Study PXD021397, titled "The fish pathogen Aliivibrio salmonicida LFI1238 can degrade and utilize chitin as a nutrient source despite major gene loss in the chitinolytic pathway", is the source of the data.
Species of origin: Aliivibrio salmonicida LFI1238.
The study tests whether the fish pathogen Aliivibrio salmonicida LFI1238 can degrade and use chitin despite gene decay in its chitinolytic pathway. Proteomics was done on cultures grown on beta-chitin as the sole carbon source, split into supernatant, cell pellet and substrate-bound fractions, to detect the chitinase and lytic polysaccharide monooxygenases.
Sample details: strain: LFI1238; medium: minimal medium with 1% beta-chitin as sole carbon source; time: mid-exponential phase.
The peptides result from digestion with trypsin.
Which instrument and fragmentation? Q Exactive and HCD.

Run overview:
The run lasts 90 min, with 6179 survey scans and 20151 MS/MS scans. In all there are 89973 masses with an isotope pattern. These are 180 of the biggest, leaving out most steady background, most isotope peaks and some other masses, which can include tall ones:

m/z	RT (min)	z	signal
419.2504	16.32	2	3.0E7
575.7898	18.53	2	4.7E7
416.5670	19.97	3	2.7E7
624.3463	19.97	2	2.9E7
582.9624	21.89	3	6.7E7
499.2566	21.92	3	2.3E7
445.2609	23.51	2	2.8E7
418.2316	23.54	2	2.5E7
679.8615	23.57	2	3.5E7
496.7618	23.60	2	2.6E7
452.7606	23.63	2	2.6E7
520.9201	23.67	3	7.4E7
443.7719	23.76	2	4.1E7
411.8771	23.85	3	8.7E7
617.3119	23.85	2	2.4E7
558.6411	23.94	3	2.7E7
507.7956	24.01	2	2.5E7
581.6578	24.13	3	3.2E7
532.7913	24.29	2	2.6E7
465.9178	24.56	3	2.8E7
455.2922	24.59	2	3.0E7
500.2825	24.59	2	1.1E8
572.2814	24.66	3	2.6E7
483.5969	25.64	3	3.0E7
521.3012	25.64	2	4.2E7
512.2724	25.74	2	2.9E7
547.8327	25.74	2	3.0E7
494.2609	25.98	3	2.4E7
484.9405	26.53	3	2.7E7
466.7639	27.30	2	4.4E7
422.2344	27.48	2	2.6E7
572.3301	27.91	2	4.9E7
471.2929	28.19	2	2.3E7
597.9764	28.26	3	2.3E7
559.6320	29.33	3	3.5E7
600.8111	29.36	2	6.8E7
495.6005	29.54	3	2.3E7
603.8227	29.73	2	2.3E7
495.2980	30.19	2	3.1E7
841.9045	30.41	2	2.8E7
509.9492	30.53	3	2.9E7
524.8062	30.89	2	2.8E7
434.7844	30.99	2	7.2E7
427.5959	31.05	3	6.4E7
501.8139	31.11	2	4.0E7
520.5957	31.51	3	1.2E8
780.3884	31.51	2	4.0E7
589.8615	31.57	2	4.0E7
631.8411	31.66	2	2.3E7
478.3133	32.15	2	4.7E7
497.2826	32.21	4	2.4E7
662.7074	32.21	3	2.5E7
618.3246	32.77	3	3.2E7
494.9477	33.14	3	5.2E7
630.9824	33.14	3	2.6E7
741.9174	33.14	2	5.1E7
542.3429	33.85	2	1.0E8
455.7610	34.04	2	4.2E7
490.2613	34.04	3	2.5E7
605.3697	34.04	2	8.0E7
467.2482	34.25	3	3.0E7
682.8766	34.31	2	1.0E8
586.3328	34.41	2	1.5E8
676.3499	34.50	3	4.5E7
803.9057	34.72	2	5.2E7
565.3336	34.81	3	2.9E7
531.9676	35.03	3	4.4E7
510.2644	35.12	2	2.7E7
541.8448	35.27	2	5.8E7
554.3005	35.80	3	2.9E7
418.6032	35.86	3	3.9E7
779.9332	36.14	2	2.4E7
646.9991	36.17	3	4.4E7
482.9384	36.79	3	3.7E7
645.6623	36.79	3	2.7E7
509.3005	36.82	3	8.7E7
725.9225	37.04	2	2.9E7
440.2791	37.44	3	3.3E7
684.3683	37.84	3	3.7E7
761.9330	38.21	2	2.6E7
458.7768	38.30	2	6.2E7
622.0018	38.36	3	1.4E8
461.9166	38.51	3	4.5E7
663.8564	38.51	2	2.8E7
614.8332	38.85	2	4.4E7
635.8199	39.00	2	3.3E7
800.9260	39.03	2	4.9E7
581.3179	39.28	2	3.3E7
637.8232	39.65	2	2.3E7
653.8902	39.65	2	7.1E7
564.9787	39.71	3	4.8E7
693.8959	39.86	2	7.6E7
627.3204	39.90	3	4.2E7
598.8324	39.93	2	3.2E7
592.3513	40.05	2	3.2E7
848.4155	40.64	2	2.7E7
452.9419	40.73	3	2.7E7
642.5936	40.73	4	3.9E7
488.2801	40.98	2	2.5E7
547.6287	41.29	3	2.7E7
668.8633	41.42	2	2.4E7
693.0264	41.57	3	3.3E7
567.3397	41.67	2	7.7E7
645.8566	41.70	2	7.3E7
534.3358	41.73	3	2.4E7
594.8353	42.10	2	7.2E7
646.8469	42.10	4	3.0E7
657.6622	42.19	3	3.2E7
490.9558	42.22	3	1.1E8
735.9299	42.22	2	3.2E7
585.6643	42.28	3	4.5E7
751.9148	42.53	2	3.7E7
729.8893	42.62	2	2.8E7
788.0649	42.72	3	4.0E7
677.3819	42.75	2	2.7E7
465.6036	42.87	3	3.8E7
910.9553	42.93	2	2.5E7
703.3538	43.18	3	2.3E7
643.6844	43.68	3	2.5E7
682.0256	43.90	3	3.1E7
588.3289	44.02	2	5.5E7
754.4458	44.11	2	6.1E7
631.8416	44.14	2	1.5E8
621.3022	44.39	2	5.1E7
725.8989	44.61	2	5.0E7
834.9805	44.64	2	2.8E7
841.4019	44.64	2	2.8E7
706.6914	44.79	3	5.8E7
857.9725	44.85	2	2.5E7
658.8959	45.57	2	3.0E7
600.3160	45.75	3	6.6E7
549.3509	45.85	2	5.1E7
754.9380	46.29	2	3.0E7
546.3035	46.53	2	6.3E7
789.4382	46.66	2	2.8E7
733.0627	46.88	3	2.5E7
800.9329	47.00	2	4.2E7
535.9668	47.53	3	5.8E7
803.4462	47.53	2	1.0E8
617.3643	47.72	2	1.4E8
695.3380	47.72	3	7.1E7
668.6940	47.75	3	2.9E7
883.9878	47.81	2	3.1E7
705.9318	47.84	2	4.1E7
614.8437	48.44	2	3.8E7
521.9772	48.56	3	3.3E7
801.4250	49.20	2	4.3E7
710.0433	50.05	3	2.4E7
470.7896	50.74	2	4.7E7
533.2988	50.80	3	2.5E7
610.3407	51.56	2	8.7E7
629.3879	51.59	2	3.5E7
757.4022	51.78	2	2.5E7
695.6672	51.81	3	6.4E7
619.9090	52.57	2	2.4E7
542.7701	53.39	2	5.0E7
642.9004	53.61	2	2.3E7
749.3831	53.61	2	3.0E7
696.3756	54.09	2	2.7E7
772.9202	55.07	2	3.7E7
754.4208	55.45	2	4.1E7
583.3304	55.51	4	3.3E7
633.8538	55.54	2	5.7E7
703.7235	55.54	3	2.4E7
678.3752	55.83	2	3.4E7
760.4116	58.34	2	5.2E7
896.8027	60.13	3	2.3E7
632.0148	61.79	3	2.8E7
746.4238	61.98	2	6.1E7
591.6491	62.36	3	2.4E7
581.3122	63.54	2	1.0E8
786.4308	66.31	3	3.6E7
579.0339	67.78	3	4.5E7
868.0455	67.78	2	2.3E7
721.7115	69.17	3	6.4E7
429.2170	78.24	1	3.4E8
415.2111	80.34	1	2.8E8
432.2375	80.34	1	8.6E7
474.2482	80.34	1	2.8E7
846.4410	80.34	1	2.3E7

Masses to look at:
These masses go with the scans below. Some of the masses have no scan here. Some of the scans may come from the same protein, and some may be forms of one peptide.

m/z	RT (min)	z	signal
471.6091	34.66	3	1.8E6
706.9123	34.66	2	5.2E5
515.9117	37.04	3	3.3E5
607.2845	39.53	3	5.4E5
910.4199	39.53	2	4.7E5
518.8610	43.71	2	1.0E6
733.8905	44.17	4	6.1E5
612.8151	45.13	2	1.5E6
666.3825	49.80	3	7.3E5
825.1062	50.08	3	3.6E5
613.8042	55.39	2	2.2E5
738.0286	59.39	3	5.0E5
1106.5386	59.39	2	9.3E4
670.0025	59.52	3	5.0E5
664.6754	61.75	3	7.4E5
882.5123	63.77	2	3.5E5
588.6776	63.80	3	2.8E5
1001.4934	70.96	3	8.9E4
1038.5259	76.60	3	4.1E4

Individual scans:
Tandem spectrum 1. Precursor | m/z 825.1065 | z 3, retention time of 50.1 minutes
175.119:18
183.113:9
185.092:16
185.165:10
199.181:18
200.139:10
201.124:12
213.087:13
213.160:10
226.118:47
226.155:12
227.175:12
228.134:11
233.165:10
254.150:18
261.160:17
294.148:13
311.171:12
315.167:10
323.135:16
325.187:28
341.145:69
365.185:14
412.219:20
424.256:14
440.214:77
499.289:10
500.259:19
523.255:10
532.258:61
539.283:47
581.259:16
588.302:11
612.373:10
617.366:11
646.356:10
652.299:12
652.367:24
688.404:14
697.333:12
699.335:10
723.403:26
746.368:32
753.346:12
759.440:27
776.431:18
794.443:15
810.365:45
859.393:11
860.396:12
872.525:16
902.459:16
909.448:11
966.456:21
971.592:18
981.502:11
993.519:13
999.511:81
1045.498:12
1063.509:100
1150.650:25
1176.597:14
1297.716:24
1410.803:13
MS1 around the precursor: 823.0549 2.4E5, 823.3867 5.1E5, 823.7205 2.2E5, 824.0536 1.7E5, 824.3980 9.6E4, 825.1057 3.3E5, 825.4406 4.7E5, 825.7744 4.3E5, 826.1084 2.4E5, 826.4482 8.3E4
Best hit: DPQVVLAADKLFLPGVGTASEAM[+15.9949]K, almost certain, 99%
Ion assignments: 185.092 -> a2; 185.165 -> VL-CO internal; 200.139 -> QV-CO internal; 213.087 -> b2; 213.160 -> VL internal; 226.118 -> PQ internal; 228.134 -> QV internal; 233.165 -> LF-CO internal; 254.150 -> PGV internal; 261.160 -> LF internal; 294.148 -> y2; 311.171 -> PGVG internal; 315.167 -> ADK internal; 323.135 -> b3-H2O; 325.187 -> PQV internal; 341.145 -> b3; 365.185 -> y3; 412.219 -> a4; 424.256 -> PQVV internal; 440.214 -> b4; 500.259 -> y11-CH4SO++; 523.255 -> y11-H2O++; 532.258 -> y11++; 539.283 -> b5; 581.259 -> y5; 588.302 -> y6-CH4SO; 652.299 -> y6; 652.367 -> b6; 723.403 -> b7; 746.368 -> y8-CH4SO; 753.346 -> y7; 776.431 -> b8-H2O; 794.443 -> b8; 810.365 -> y8; 902.459 -> y10-CH4SO; 966.456 -> y10; 999.511 -> y11-CH4SO; 1045.498 -> y11-H2O; 1063.509 -> y11; 1150.650 -> b11; 1176.597 -> y12; 1297.716 -> b12; 1410.803 -> b13

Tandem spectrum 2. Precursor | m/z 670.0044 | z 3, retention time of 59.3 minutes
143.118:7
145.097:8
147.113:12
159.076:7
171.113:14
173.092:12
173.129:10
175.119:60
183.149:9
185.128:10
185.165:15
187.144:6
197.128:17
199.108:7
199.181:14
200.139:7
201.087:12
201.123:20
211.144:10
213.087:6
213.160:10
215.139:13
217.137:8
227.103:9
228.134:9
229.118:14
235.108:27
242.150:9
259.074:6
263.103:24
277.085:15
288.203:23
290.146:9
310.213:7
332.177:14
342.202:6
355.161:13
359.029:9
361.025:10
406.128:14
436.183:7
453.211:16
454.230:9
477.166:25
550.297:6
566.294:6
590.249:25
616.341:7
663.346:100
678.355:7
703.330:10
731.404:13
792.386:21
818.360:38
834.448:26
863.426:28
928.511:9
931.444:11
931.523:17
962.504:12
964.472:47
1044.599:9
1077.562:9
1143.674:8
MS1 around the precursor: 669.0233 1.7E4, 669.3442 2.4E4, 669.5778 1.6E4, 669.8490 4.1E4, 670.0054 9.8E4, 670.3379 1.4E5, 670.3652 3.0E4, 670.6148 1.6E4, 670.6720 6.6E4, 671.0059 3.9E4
Best hit: M[+15.9949]EEALIDILTAEPIYDR, almost certain, 99%
Ion assignments: 145.097 -> TA-CO internal; 173.092 -> TA internal; 175.119 -> y1; 183.149 -> PI-CO internal; 185.128 -> AL internal; 187.144 -> LT-CO internal; 197.128 -> LT-H2O internal; 199.108 -> EP-CO internal; 201.087 -> EA internal; 201.123 -> ID-CO internal; 211.144 -> PI internal; 213.087 -> b2-CH4SO; 215.139 -> LT internal; 227.103 -> EP internal; 229.118 -> ID internal; 259.074 -> b2-H2O; 277.085 -> b2; 290.146 -> y2; 332.177 -> y5++; 342.202 -> LID internal; 406.128 -> b3; 436.183 -> y3-NH3; 453.211 -> y3; 477.166 -> b4; 566.294 -> y4; 590.249 -> b5; 663.346 -> y5; 703.330 -> b6; 792.386 -> y6; 818.360 -> b7; 863.426 -> y7; 931.444 -> b8; 964.472 -> y8; 1077.562 -> y9

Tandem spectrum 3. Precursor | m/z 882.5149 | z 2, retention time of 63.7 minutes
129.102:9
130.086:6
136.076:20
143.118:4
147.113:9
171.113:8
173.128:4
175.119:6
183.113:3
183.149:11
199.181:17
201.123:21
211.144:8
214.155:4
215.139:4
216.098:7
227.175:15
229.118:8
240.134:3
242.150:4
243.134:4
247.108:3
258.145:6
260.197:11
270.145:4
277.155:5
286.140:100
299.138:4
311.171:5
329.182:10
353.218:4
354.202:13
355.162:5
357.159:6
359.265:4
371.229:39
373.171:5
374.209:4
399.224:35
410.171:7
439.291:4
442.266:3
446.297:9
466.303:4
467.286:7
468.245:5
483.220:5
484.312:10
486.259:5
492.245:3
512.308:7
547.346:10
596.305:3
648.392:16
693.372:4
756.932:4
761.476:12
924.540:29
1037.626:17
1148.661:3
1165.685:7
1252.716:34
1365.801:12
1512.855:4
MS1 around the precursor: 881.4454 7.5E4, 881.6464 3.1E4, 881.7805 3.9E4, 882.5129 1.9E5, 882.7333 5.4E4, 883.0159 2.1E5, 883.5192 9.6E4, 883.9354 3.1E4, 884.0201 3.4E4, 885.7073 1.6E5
Best hit: LGDILSQLYLTTSVLK, almost certain, 99%
Ion assignments: 129.102 -> y1-H2O; 130.086 -> y1-NH3; 136.076 -> Y immonium; 143.118 -> a2; 147.113 -> y1; 171.113 -> b2; 173.128 -> LS-CO internal; 183.113 -> LS-H2O internal; 199.181 -> IL-CO internal; 201.123 -> LS internal; 214.155 -> QL-CO internal; 215.139 -> LT internal; 216.098 -> SQ internal; 227.175 -> IL internal; 229.118 -> DI internal; 242.150 -> QL internal; 258.145 -> a3; 260.197 -> y2; 277.155 -> LY internal; 286.140 -> b3; 311.171 -> LSQ-H2O internal; 329.182 -> LSQ internal; 359.265 -> y3; 371.229 -> a4; 399.224 -> b4; 442.266 -> ILSQ internal; 446.297 -> y4; 484.312 -> a5; 492.245 -> SQLY internal; 512.308 -> b5; 547.346 -> y5; 648.392 -> y6; 761.476 -> y7; 924.540 -> y8; 1037.626 -> y9; 1148.661 -> y10-NH3; 1165.685 -> y10; 1252.716 -> y11; 1365.801 -> y12

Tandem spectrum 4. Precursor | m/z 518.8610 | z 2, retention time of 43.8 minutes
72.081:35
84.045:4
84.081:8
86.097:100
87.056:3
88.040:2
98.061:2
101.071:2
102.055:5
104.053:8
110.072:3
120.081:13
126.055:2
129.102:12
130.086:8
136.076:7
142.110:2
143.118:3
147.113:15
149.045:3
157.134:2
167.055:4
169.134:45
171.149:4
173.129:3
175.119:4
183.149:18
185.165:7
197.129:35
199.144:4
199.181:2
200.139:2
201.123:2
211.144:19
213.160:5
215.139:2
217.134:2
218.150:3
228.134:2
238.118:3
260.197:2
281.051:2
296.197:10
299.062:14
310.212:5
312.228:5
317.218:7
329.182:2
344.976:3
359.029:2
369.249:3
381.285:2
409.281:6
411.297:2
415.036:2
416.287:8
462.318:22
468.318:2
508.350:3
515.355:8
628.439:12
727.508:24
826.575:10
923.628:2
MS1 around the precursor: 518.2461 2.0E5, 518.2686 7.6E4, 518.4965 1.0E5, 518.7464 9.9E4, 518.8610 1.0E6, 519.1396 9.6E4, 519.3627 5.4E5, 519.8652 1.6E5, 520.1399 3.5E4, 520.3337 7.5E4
Best hit: LPVVLVVGIK, almost certain, 99%
Ion assignments: 72.081 -> V immonium; 84.081 -> K-NH3 immonium; 86.097 -> L/I immonium; 129.102 -> y1-H2O; 130.086 -> y1-NH3; 147.113 -> y1; 169.134 -> PV-CO internal; 171.149 -> VV-CO internal; 183.149 -> a2; 185.165 -> VL-CO internal; 197.129 -> PV internal; 199.144 -> VV internal; 211.144 -> b2; 213.160 -> VL internal; 260.197 -> y2; 296.197 -> PVV internal; 310.212 -> b3; 312.228 -> VVL internal; 317.218 -> y3; 369.249 -> LVVG internal; 381.285 -> a4; 409.281 -> b4; 411.297 -> VVLV internal; 416.287 -> y4; 462.318 -> y9++; 508.350 -> PVVLV internal; 515.355 -> y5; 628.439 -> y6; 727.508 -> y7; 826.575 -> y8; 923.628 -> y9

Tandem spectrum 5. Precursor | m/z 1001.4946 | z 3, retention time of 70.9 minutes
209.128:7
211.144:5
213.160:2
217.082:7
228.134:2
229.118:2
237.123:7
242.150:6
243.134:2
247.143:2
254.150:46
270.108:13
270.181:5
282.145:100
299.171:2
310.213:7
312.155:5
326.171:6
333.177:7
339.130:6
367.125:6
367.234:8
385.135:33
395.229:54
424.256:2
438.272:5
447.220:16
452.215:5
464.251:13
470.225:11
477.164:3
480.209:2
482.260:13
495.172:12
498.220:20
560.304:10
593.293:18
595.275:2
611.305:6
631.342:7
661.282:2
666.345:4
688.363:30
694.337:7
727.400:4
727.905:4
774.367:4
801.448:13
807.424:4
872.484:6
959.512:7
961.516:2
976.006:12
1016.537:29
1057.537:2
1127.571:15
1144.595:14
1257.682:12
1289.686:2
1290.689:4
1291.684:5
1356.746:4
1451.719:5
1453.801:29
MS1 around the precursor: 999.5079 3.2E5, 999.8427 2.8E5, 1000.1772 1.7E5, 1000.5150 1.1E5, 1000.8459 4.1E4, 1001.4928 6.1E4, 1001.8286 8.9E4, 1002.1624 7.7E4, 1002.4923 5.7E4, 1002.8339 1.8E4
Best hit: unknown

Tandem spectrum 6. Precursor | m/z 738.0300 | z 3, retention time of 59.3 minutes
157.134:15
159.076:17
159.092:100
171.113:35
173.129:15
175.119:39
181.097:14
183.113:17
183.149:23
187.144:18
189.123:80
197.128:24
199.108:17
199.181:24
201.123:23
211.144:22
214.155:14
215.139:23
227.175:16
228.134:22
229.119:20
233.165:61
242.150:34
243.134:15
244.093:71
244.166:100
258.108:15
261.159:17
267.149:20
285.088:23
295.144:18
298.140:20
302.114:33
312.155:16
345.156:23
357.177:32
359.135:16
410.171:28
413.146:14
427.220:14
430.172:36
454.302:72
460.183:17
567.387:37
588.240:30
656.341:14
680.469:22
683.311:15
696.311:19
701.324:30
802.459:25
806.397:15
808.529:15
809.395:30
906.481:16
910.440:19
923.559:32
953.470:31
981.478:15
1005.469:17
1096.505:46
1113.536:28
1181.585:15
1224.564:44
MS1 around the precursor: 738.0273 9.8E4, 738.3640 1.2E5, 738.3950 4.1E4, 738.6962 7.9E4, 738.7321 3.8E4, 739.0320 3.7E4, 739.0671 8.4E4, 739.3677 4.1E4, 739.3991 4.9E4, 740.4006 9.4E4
Best hit: SAWDQIPAEFHNLTADQVGI, highly likely, 90%
Ion assignments: 159.076 -> b2; 159.092 -> W immonium; 171.113 -> y2-H2O; 189.123 -> y2; 345.156 -> b3; 460.183 -> b4; 588.240 -> b5; 683.311 -> b6-H2O; 701.324 -> b6

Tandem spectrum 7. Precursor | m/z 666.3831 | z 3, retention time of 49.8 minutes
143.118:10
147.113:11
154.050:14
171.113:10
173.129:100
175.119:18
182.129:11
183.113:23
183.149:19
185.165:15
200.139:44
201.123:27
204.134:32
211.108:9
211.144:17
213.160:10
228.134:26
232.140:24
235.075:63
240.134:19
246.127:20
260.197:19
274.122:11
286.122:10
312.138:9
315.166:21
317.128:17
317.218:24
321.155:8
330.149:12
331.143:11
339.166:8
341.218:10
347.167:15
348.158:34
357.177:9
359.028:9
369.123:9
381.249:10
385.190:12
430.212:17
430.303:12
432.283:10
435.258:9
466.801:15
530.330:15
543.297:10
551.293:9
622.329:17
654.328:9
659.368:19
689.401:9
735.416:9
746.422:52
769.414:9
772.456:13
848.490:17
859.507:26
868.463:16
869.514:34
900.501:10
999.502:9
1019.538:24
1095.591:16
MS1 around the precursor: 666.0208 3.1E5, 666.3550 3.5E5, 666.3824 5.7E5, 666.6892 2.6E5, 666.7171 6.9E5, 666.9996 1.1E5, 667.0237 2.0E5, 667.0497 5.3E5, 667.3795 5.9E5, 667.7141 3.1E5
Best hit: QVEKPLLGIC[+57.0215]LGMQLLGK, almost certain, 99%
Ion assignments: 147.113 -> y1; 200.139 -> a2; 204.134 -> y2; 211.108 -> b2-NH3; 228.134 -> b2; 317.128 -> GMQ internal; 317.218 -> y3; 331.143 -> GIC[+57.0215] internal; 339.166 -> b3-H2O; 357.177 -> b3; 381.249 -> PLLG internal; 430.212 -> LGMQ internal; 430.303 -> y4; 689.401 -> y6; 746.422 -> y7; 848.490 -> b8-NH3; 859.507 -> y8; 1019.538 -> y9

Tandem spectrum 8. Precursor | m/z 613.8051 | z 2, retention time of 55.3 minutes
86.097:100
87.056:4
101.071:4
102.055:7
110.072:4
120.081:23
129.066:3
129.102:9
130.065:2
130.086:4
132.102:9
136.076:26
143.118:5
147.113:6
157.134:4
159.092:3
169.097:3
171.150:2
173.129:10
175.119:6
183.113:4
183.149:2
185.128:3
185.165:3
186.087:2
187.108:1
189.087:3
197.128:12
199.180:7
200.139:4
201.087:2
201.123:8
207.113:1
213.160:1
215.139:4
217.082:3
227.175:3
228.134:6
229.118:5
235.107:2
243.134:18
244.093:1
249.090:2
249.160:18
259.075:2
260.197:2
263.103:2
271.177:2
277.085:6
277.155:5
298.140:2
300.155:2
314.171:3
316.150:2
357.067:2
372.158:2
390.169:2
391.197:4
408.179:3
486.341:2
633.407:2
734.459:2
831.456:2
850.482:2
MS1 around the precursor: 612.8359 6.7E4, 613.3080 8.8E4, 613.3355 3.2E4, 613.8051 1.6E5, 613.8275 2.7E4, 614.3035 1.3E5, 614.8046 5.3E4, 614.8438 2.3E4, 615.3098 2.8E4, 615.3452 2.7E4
Best hit: YINLDSLM[+15.9949]EI, highly likely, 90%
Ion assignments: 86.097 -> L/I immonium; 87.056 -> N immonium; 102.055 -> E immonium; 132.102 -> y1; 136.076 -> Y immonium; 173.129 -> SL-CO internal; 183.113 -> SL-H2O internal; 200.139 -> IN-CO internal; 201.123 -> SL internal; 228.134 -> IN internal; 229.118 -> LD internal; 243.134 -> y2-H2O; 249.090 -> M[+15.9949]E-CO internal; 249.160 -> a2; 259.075 -> M[+15.9949]E-H2O internal; 277.085 -> M[+15.9949]E internal; 277.155 -> b2; 298.140 -> LDS-H2O internal; 316.150 -> LDS internal; 390.169 -> y3-H2O; 391.197 -> b3; 408.179 -> y3

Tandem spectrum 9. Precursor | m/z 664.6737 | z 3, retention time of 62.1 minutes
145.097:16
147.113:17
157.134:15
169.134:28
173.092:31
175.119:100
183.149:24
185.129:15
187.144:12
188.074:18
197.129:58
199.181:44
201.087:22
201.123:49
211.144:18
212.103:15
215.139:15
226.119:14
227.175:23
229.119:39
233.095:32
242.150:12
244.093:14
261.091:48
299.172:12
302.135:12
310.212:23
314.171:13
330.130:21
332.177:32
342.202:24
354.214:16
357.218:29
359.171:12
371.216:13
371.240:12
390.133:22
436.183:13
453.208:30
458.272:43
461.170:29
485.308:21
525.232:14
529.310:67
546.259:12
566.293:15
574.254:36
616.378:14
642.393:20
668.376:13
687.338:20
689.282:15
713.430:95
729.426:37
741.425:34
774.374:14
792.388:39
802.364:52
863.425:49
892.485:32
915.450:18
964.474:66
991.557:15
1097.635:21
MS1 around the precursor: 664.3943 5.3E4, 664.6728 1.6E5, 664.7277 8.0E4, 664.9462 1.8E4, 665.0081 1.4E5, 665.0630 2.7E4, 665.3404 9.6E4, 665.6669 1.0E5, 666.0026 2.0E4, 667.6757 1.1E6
Compared with scan 2, this peptide measures about 15.99 Da lighter. The peaks in common include scan 2's y1, y3, y4, y5++, y6, y7 and y8. Shifted by that mass: that scan's b2 to 261.091, b3 to 390.133, b4 to 461.170, b5 to 574.254, b6 to 687.338.
Best hit: MEEALIDILTAEPIYDR, almost certain, 99%
Ion assignments: 175.119 -> y1; 233.095 -> a2; 261.091 -> b2; 302.135 -> TAE internal; 314.171 -> EAL internal; 330.130 -> EEA internal; 332.177 -> y5++; 342.202 -> LID internal; 390.133 -> b3; 436.183 -> y3-NH3; 453.208 -> y3; 461.170 -> b4; 546.259 -> a5; 566.293 -> y4; 574.254 -> b5; 687.338 -> b6; 774.374 -> y6-H2O; 792.388 -> y6; 802.364 -> b7; 863.425 -> y7; 915.450 -> b8; 964.474 -> y8
Likely also present: EDLGQIDMVVYSLASPVR, charge 3, m/z 664.68; its peaks: 371.240 -> y3; 458.272 -> y4; 529.310 -> y5; 642.393 -> y6; 729.426 -> y7; 892.485 -> y8; 991.557 -> y9

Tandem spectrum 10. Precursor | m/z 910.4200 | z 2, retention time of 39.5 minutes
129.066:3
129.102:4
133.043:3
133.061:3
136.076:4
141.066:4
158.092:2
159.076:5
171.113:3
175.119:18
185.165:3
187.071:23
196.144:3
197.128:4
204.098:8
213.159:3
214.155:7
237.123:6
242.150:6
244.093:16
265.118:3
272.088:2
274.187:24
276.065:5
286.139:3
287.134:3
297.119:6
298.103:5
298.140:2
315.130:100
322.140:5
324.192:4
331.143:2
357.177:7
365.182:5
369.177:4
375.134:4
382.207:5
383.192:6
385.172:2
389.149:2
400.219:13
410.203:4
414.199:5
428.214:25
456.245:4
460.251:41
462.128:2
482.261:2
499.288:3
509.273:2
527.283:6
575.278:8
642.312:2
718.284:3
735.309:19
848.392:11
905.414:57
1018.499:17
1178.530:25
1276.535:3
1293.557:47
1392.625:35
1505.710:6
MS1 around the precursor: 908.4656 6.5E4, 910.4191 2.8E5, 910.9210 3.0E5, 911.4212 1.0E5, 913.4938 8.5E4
Best hit: ADQIVDC[+57.0215]LGLC[+57.0215]DGEVR, almost certain, 99%
Ion assignments: 133.043 -> C(cam) immonium; 158.092 -> y1-NH3; 159.076 -> a2; 171.113 -> LG internal; 175.119 -> y1; 185.165 -> IV-CO internal; 187.071 -> b2; 213.159 -> IV internal; 214.155 -> QI-CO internal; 242.150 -> QI internal; 244.093 -> DQ internal; 274.187 -> y2; 276.065 -> DC[+57.0215] internal; 286.139 -> GEV internal; 287.134 -> a3; 297.119 -> b3-H2O; 298.103 -> b3-NH3; 315.130 -> b3; 331.143 -> C[+57.0215]LG internal; 357.177 -> DQI internal; 375.134 -> VDC[+57.0215] internal; 389.149 -> DC[+57.0215]L internal; 400.219 -> a4; 410.203 -> b4-H2O; 428.214 -> b4; 456.245 -> DQIV internal; 460.251 -> y4; 462.128 -> C[+57.0215]DGE internal; 499.288 -> a5; 509.273 -> b5-H2O; 527.283 -> b5; 575.278 -> y5; 642.312 -> b6; 718.284 -> y6-NH3; 735.309 -> y6; 848.392 -> y7; 905.414 -> y8; 1018.499 -> y9; 1178.530 -> y10; 1276.535 -> y11-NH3; 1293.557 -> y11; 1392.625 -> y12; 1505.710 -> y13

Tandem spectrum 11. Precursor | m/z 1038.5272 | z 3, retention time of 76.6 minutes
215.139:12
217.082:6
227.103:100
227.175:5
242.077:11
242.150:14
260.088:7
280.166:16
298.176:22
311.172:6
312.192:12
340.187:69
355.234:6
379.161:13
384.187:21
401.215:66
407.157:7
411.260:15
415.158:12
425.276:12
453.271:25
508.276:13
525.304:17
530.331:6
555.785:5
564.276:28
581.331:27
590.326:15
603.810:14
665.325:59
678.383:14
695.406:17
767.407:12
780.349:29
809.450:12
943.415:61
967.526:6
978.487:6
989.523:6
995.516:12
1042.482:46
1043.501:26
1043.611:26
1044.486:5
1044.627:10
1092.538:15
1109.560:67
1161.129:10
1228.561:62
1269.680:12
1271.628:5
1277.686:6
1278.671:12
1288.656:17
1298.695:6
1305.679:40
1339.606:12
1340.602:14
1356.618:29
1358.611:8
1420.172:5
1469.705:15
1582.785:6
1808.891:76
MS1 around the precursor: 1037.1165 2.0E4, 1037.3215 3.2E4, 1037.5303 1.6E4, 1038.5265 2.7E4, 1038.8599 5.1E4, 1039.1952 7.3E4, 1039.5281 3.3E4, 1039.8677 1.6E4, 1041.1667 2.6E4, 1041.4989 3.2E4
Best hit: PSLLNGLNGENPVPEIIQWVYDTYPER, almost certain, 99%
Ion assignments: 217.082 -> DT internal; 227.103 -> PE internal; 227.175 -> LL internal; 242.150 -> IQ internal; 280.166 -> b3-H2O; 298.176 -> b3; 311.172 -> NPV internal; 340.187 -> PEI internal; 355.234 -> IIQ internal; 384.187 -> y3-NH3; 401.215 -> y3; 411.260 -> b4; 415.158 -> NGEN internal; 453.271 -> PEII internal; 508.276 -> b5-NH3; 525.304 -> b5; 564.276 -> y4; 581.331 -> PEIIQ internal; 665.325 -> y5; 678.383 -> b7-NH3; 695.406 -> b7; 767.407 -> PEIIQW internal; 780.349 -> y6; 809.450 -> b8; 943.415 -> y7; 967.526 -> a10; 978.487 -> b10-NH3; 995.516 -> b10; 1042.482 -> y8; 1092.538 -> b11-NH3; 1109.560 -> b11; 1228.561 -> y9; 1277.686 -> a13; 1288.656 -> b13-NH3; 1305.679 -> b13; 1339.606 -> y10-NH3; 1340.602 -> y10-NH3 M+1; 1356.618 -> y10; 1469.705 -> y11; 1582.785 -> y12; 1808.891 -> y14

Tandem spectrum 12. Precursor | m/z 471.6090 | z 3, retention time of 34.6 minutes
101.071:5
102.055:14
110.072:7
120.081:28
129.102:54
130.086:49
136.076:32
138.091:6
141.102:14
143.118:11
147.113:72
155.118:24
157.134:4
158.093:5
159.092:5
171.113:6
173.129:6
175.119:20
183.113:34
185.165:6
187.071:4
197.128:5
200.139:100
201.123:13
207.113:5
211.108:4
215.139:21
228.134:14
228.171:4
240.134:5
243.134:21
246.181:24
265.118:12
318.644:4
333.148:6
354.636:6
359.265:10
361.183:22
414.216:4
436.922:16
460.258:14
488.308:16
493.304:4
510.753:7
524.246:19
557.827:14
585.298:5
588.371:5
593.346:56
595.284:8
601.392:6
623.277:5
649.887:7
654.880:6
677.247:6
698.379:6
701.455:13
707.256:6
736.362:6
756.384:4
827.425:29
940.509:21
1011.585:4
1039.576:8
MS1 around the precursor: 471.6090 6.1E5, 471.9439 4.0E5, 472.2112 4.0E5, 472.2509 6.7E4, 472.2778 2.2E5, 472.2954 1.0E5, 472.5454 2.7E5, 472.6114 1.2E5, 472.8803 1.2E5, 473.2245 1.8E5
Best hit: NLAERDLIELVK, almost certain, 99%
Ion assignments: 102.055 -> E immonium; 129.102 -> y1-H2O; 130.086 -> y1-NH3; 147.113 -> y1; 200.139 -> a2; 211.108 -> b2-NH3; 228.134 -> b2; 228.171 -> y2-H2O; 246.181 -> y2; 359.265 -> y3; 488.308 -> y4; 493.304 -> y8++; 557.827 -> y9++; 593.346 -> y10++; 601.392 -> y5; 649.887 -> y11++

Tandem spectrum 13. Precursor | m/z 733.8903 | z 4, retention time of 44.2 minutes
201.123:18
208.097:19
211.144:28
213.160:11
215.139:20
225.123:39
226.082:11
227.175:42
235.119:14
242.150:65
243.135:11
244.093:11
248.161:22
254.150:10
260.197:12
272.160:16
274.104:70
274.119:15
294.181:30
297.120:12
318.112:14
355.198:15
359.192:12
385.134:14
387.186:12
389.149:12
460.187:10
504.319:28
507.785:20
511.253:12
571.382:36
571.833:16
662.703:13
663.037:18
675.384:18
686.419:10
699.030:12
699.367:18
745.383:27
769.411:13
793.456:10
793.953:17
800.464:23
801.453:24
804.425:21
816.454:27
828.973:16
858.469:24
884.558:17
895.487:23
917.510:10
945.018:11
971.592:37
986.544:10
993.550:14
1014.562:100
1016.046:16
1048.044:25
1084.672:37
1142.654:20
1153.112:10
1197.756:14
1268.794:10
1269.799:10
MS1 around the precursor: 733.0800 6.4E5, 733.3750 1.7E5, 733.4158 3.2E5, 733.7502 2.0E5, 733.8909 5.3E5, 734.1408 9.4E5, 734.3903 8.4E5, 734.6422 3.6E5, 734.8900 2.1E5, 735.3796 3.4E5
Best hit: LQTGDLPLPHM[+15.9949]GWNTIKPIEGNPLFK, highly likely, 90%
Ion assignments: 225.123 -> b2-NH3; 242.150 -> b2; 274.104 -> TGD internal; 294.181 -> y2; 387.186 -> TGDL internal; 504.319 -> y4; 507.785 -> y9++; 511.253 -> PIEGN internal; 571.833 -> y10++; 675.384 -> y6; 699.030 -> y18+++; 699.367 -> y18+++ M+1; 804.425 -> y7; 917.510 -> y8; 1014.562 -> y9; 1016.046 -> y18-CH4SO++; 1048.044 -> y18++; 1142.654 -> y10; 1153.112 -> y20++
Likely also present: LLENAAADMAIISGQKPLITK, charge 3, m/z 733.08; its peaks: 227.175 -> b2; 248.161 -> y2; 571.382 -> y5; 884.558 -> y8; 971.592 -> y9; 1084.672 -> y10; 1197.756 -> y11; 1268.794 -> y12

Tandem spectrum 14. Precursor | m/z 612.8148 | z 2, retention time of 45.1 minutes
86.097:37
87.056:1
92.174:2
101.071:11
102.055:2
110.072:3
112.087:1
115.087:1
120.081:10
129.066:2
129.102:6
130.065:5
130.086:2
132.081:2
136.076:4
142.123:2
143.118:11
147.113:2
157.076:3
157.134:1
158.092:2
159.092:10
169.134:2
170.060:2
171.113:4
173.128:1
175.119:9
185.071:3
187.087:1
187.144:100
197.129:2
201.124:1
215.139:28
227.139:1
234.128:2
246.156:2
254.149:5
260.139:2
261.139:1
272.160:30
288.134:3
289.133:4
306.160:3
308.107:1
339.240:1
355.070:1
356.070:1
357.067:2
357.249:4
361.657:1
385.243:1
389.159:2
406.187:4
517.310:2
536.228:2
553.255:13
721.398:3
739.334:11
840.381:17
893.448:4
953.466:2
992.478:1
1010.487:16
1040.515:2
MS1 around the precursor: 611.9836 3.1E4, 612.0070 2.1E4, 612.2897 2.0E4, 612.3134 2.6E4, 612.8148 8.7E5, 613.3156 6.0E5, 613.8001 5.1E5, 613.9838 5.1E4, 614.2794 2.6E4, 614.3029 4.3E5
Best hit: TLGLTWFC[+57.0215]AR, almost certain, 99%
Ion assignments: 86.097 -> L/I immonium; 112.087 -> R-NH3 immonium; 120.081 -> F immonium; 143.118 -> LG-CO internal; 158.092 -> y1-NH3; 159.092 -> W immonium; 171.113 -> LG internal; 175.119 -> y1; 187.144 -> a2; 197.129 -> b2-H2O; 215.139 -> b2; 246.156 -> y2; 254.149 -> b3-H2O; 260.139 -> TW-CO internal; 272.160 -> b3; 288.134 -> TW internal; 308.107 -> FC[+57.0215] internal; 357.249 -> a4; 361.657 -> y5-NH3++; 385.243 -> b4; 389.159 -> y3-NH3; 406.187 -> y3; 536.228 -> y4-NH3; 553.255 -> y4; 739.334 -> y5; 840.381 -> y6; 953.466 -> y7; 992.478 -> y8-H2O; 1010.487 -> y8

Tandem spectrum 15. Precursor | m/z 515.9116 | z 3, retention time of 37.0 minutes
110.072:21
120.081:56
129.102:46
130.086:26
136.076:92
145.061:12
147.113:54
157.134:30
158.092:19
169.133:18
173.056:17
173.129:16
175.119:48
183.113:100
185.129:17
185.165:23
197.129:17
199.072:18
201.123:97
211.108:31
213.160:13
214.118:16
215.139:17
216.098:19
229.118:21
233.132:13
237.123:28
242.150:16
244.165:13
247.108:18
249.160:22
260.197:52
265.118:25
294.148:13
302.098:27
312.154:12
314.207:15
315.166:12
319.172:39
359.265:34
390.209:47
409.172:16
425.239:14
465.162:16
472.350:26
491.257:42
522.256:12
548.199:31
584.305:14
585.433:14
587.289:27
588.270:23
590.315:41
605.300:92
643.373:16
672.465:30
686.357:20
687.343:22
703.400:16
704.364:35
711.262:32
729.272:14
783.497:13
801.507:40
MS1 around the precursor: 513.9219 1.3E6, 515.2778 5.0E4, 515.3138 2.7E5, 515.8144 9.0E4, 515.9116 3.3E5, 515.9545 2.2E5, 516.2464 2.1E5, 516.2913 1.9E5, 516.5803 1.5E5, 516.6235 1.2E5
Best hit: no peptide assigned

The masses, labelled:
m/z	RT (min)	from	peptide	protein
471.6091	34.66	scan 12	NLAERDLIELVK	hisH
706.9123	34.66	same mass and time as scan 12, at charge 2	NLAERDLIELVK	hisH
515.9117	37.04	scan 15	unknown	-
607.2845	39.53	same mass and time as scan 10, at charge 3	ADQIVDC[+57.0215]LGLC[+57.0215]DGEVR	hisH
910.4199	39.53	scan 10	ADQIVDC[+57.0215]LGLC[+57.0215]DGEVR	hisH
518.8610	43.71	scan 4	LPVVLVVGIK	bioD
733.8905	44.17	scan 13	LQTGDLPLPHM[+15.9949]GWNTIKPIEGNPLFK	hisH
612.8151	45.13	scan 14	TLGLTWFC[+57.0215]AR	Exported protein (B6ESZ0)
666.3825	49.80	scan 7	QVEKPLLGIC[+57.0215]LGMQLLGK	hisH
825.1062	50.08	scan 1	DPQVVLAADKLFLPGVGTASEAM[+15.9949]K	hisH
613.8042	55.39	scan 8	YINLDSLM[+15.9949]EI	bioD
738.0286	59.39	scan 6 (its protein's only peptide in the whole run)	SAWDQIPAEFHNLTADQVGI	flaJ (rests on one peptide)
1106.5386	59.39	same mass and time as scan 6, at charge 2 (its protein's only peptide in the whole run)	SAWDQIPAEFHNLTADQVGI	flaJ (rests on one peptide)
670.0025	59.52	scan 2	M[+15.9949]EEALIDILTAEPIYDR	fadE
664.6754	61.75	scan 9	MEEALIDILTAEPIYDR	fadE
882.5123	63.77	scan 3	LGDILSQLYLTTSVLK	fadE
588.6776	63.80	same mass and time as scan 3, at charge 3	LGDILSQLYLTTSVLK	fadE
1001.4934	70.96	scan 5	unknown	-
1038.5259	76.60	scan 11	PSLLNGLNGENPVPEIIQWVYDTYPER	Exported protein (B6ESZ0)

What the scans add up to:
- Scans 1, 7, 10, 12 and 13: 5 peptides of Imidazole glycerol phosphate synthase subunit HisH (hisH, B6EJ91). These scans cover residues 35-88, 97-112 and 114-139 of its 204 residues.
- Scans 2, 3 and 9: 2 peptides of Acyl-coenzyme A dehydrogenase (fadE, B6EJU8). These scans cover residues 614-629 and 728-744 of its 815 residues.
- Scans 4 and 8: 2 peptides of ATP-dependent dethiobiotin synthetase BioD (bioD, B6ESC4). These scans cover residues 140-149 and 218-227 of its 227 residues.
- Scans 11 and 14: 2 peptides of Exported protein (VSAL_p840_19, B6ESZ0). These scans cover residues 92-128 of its 165 residues.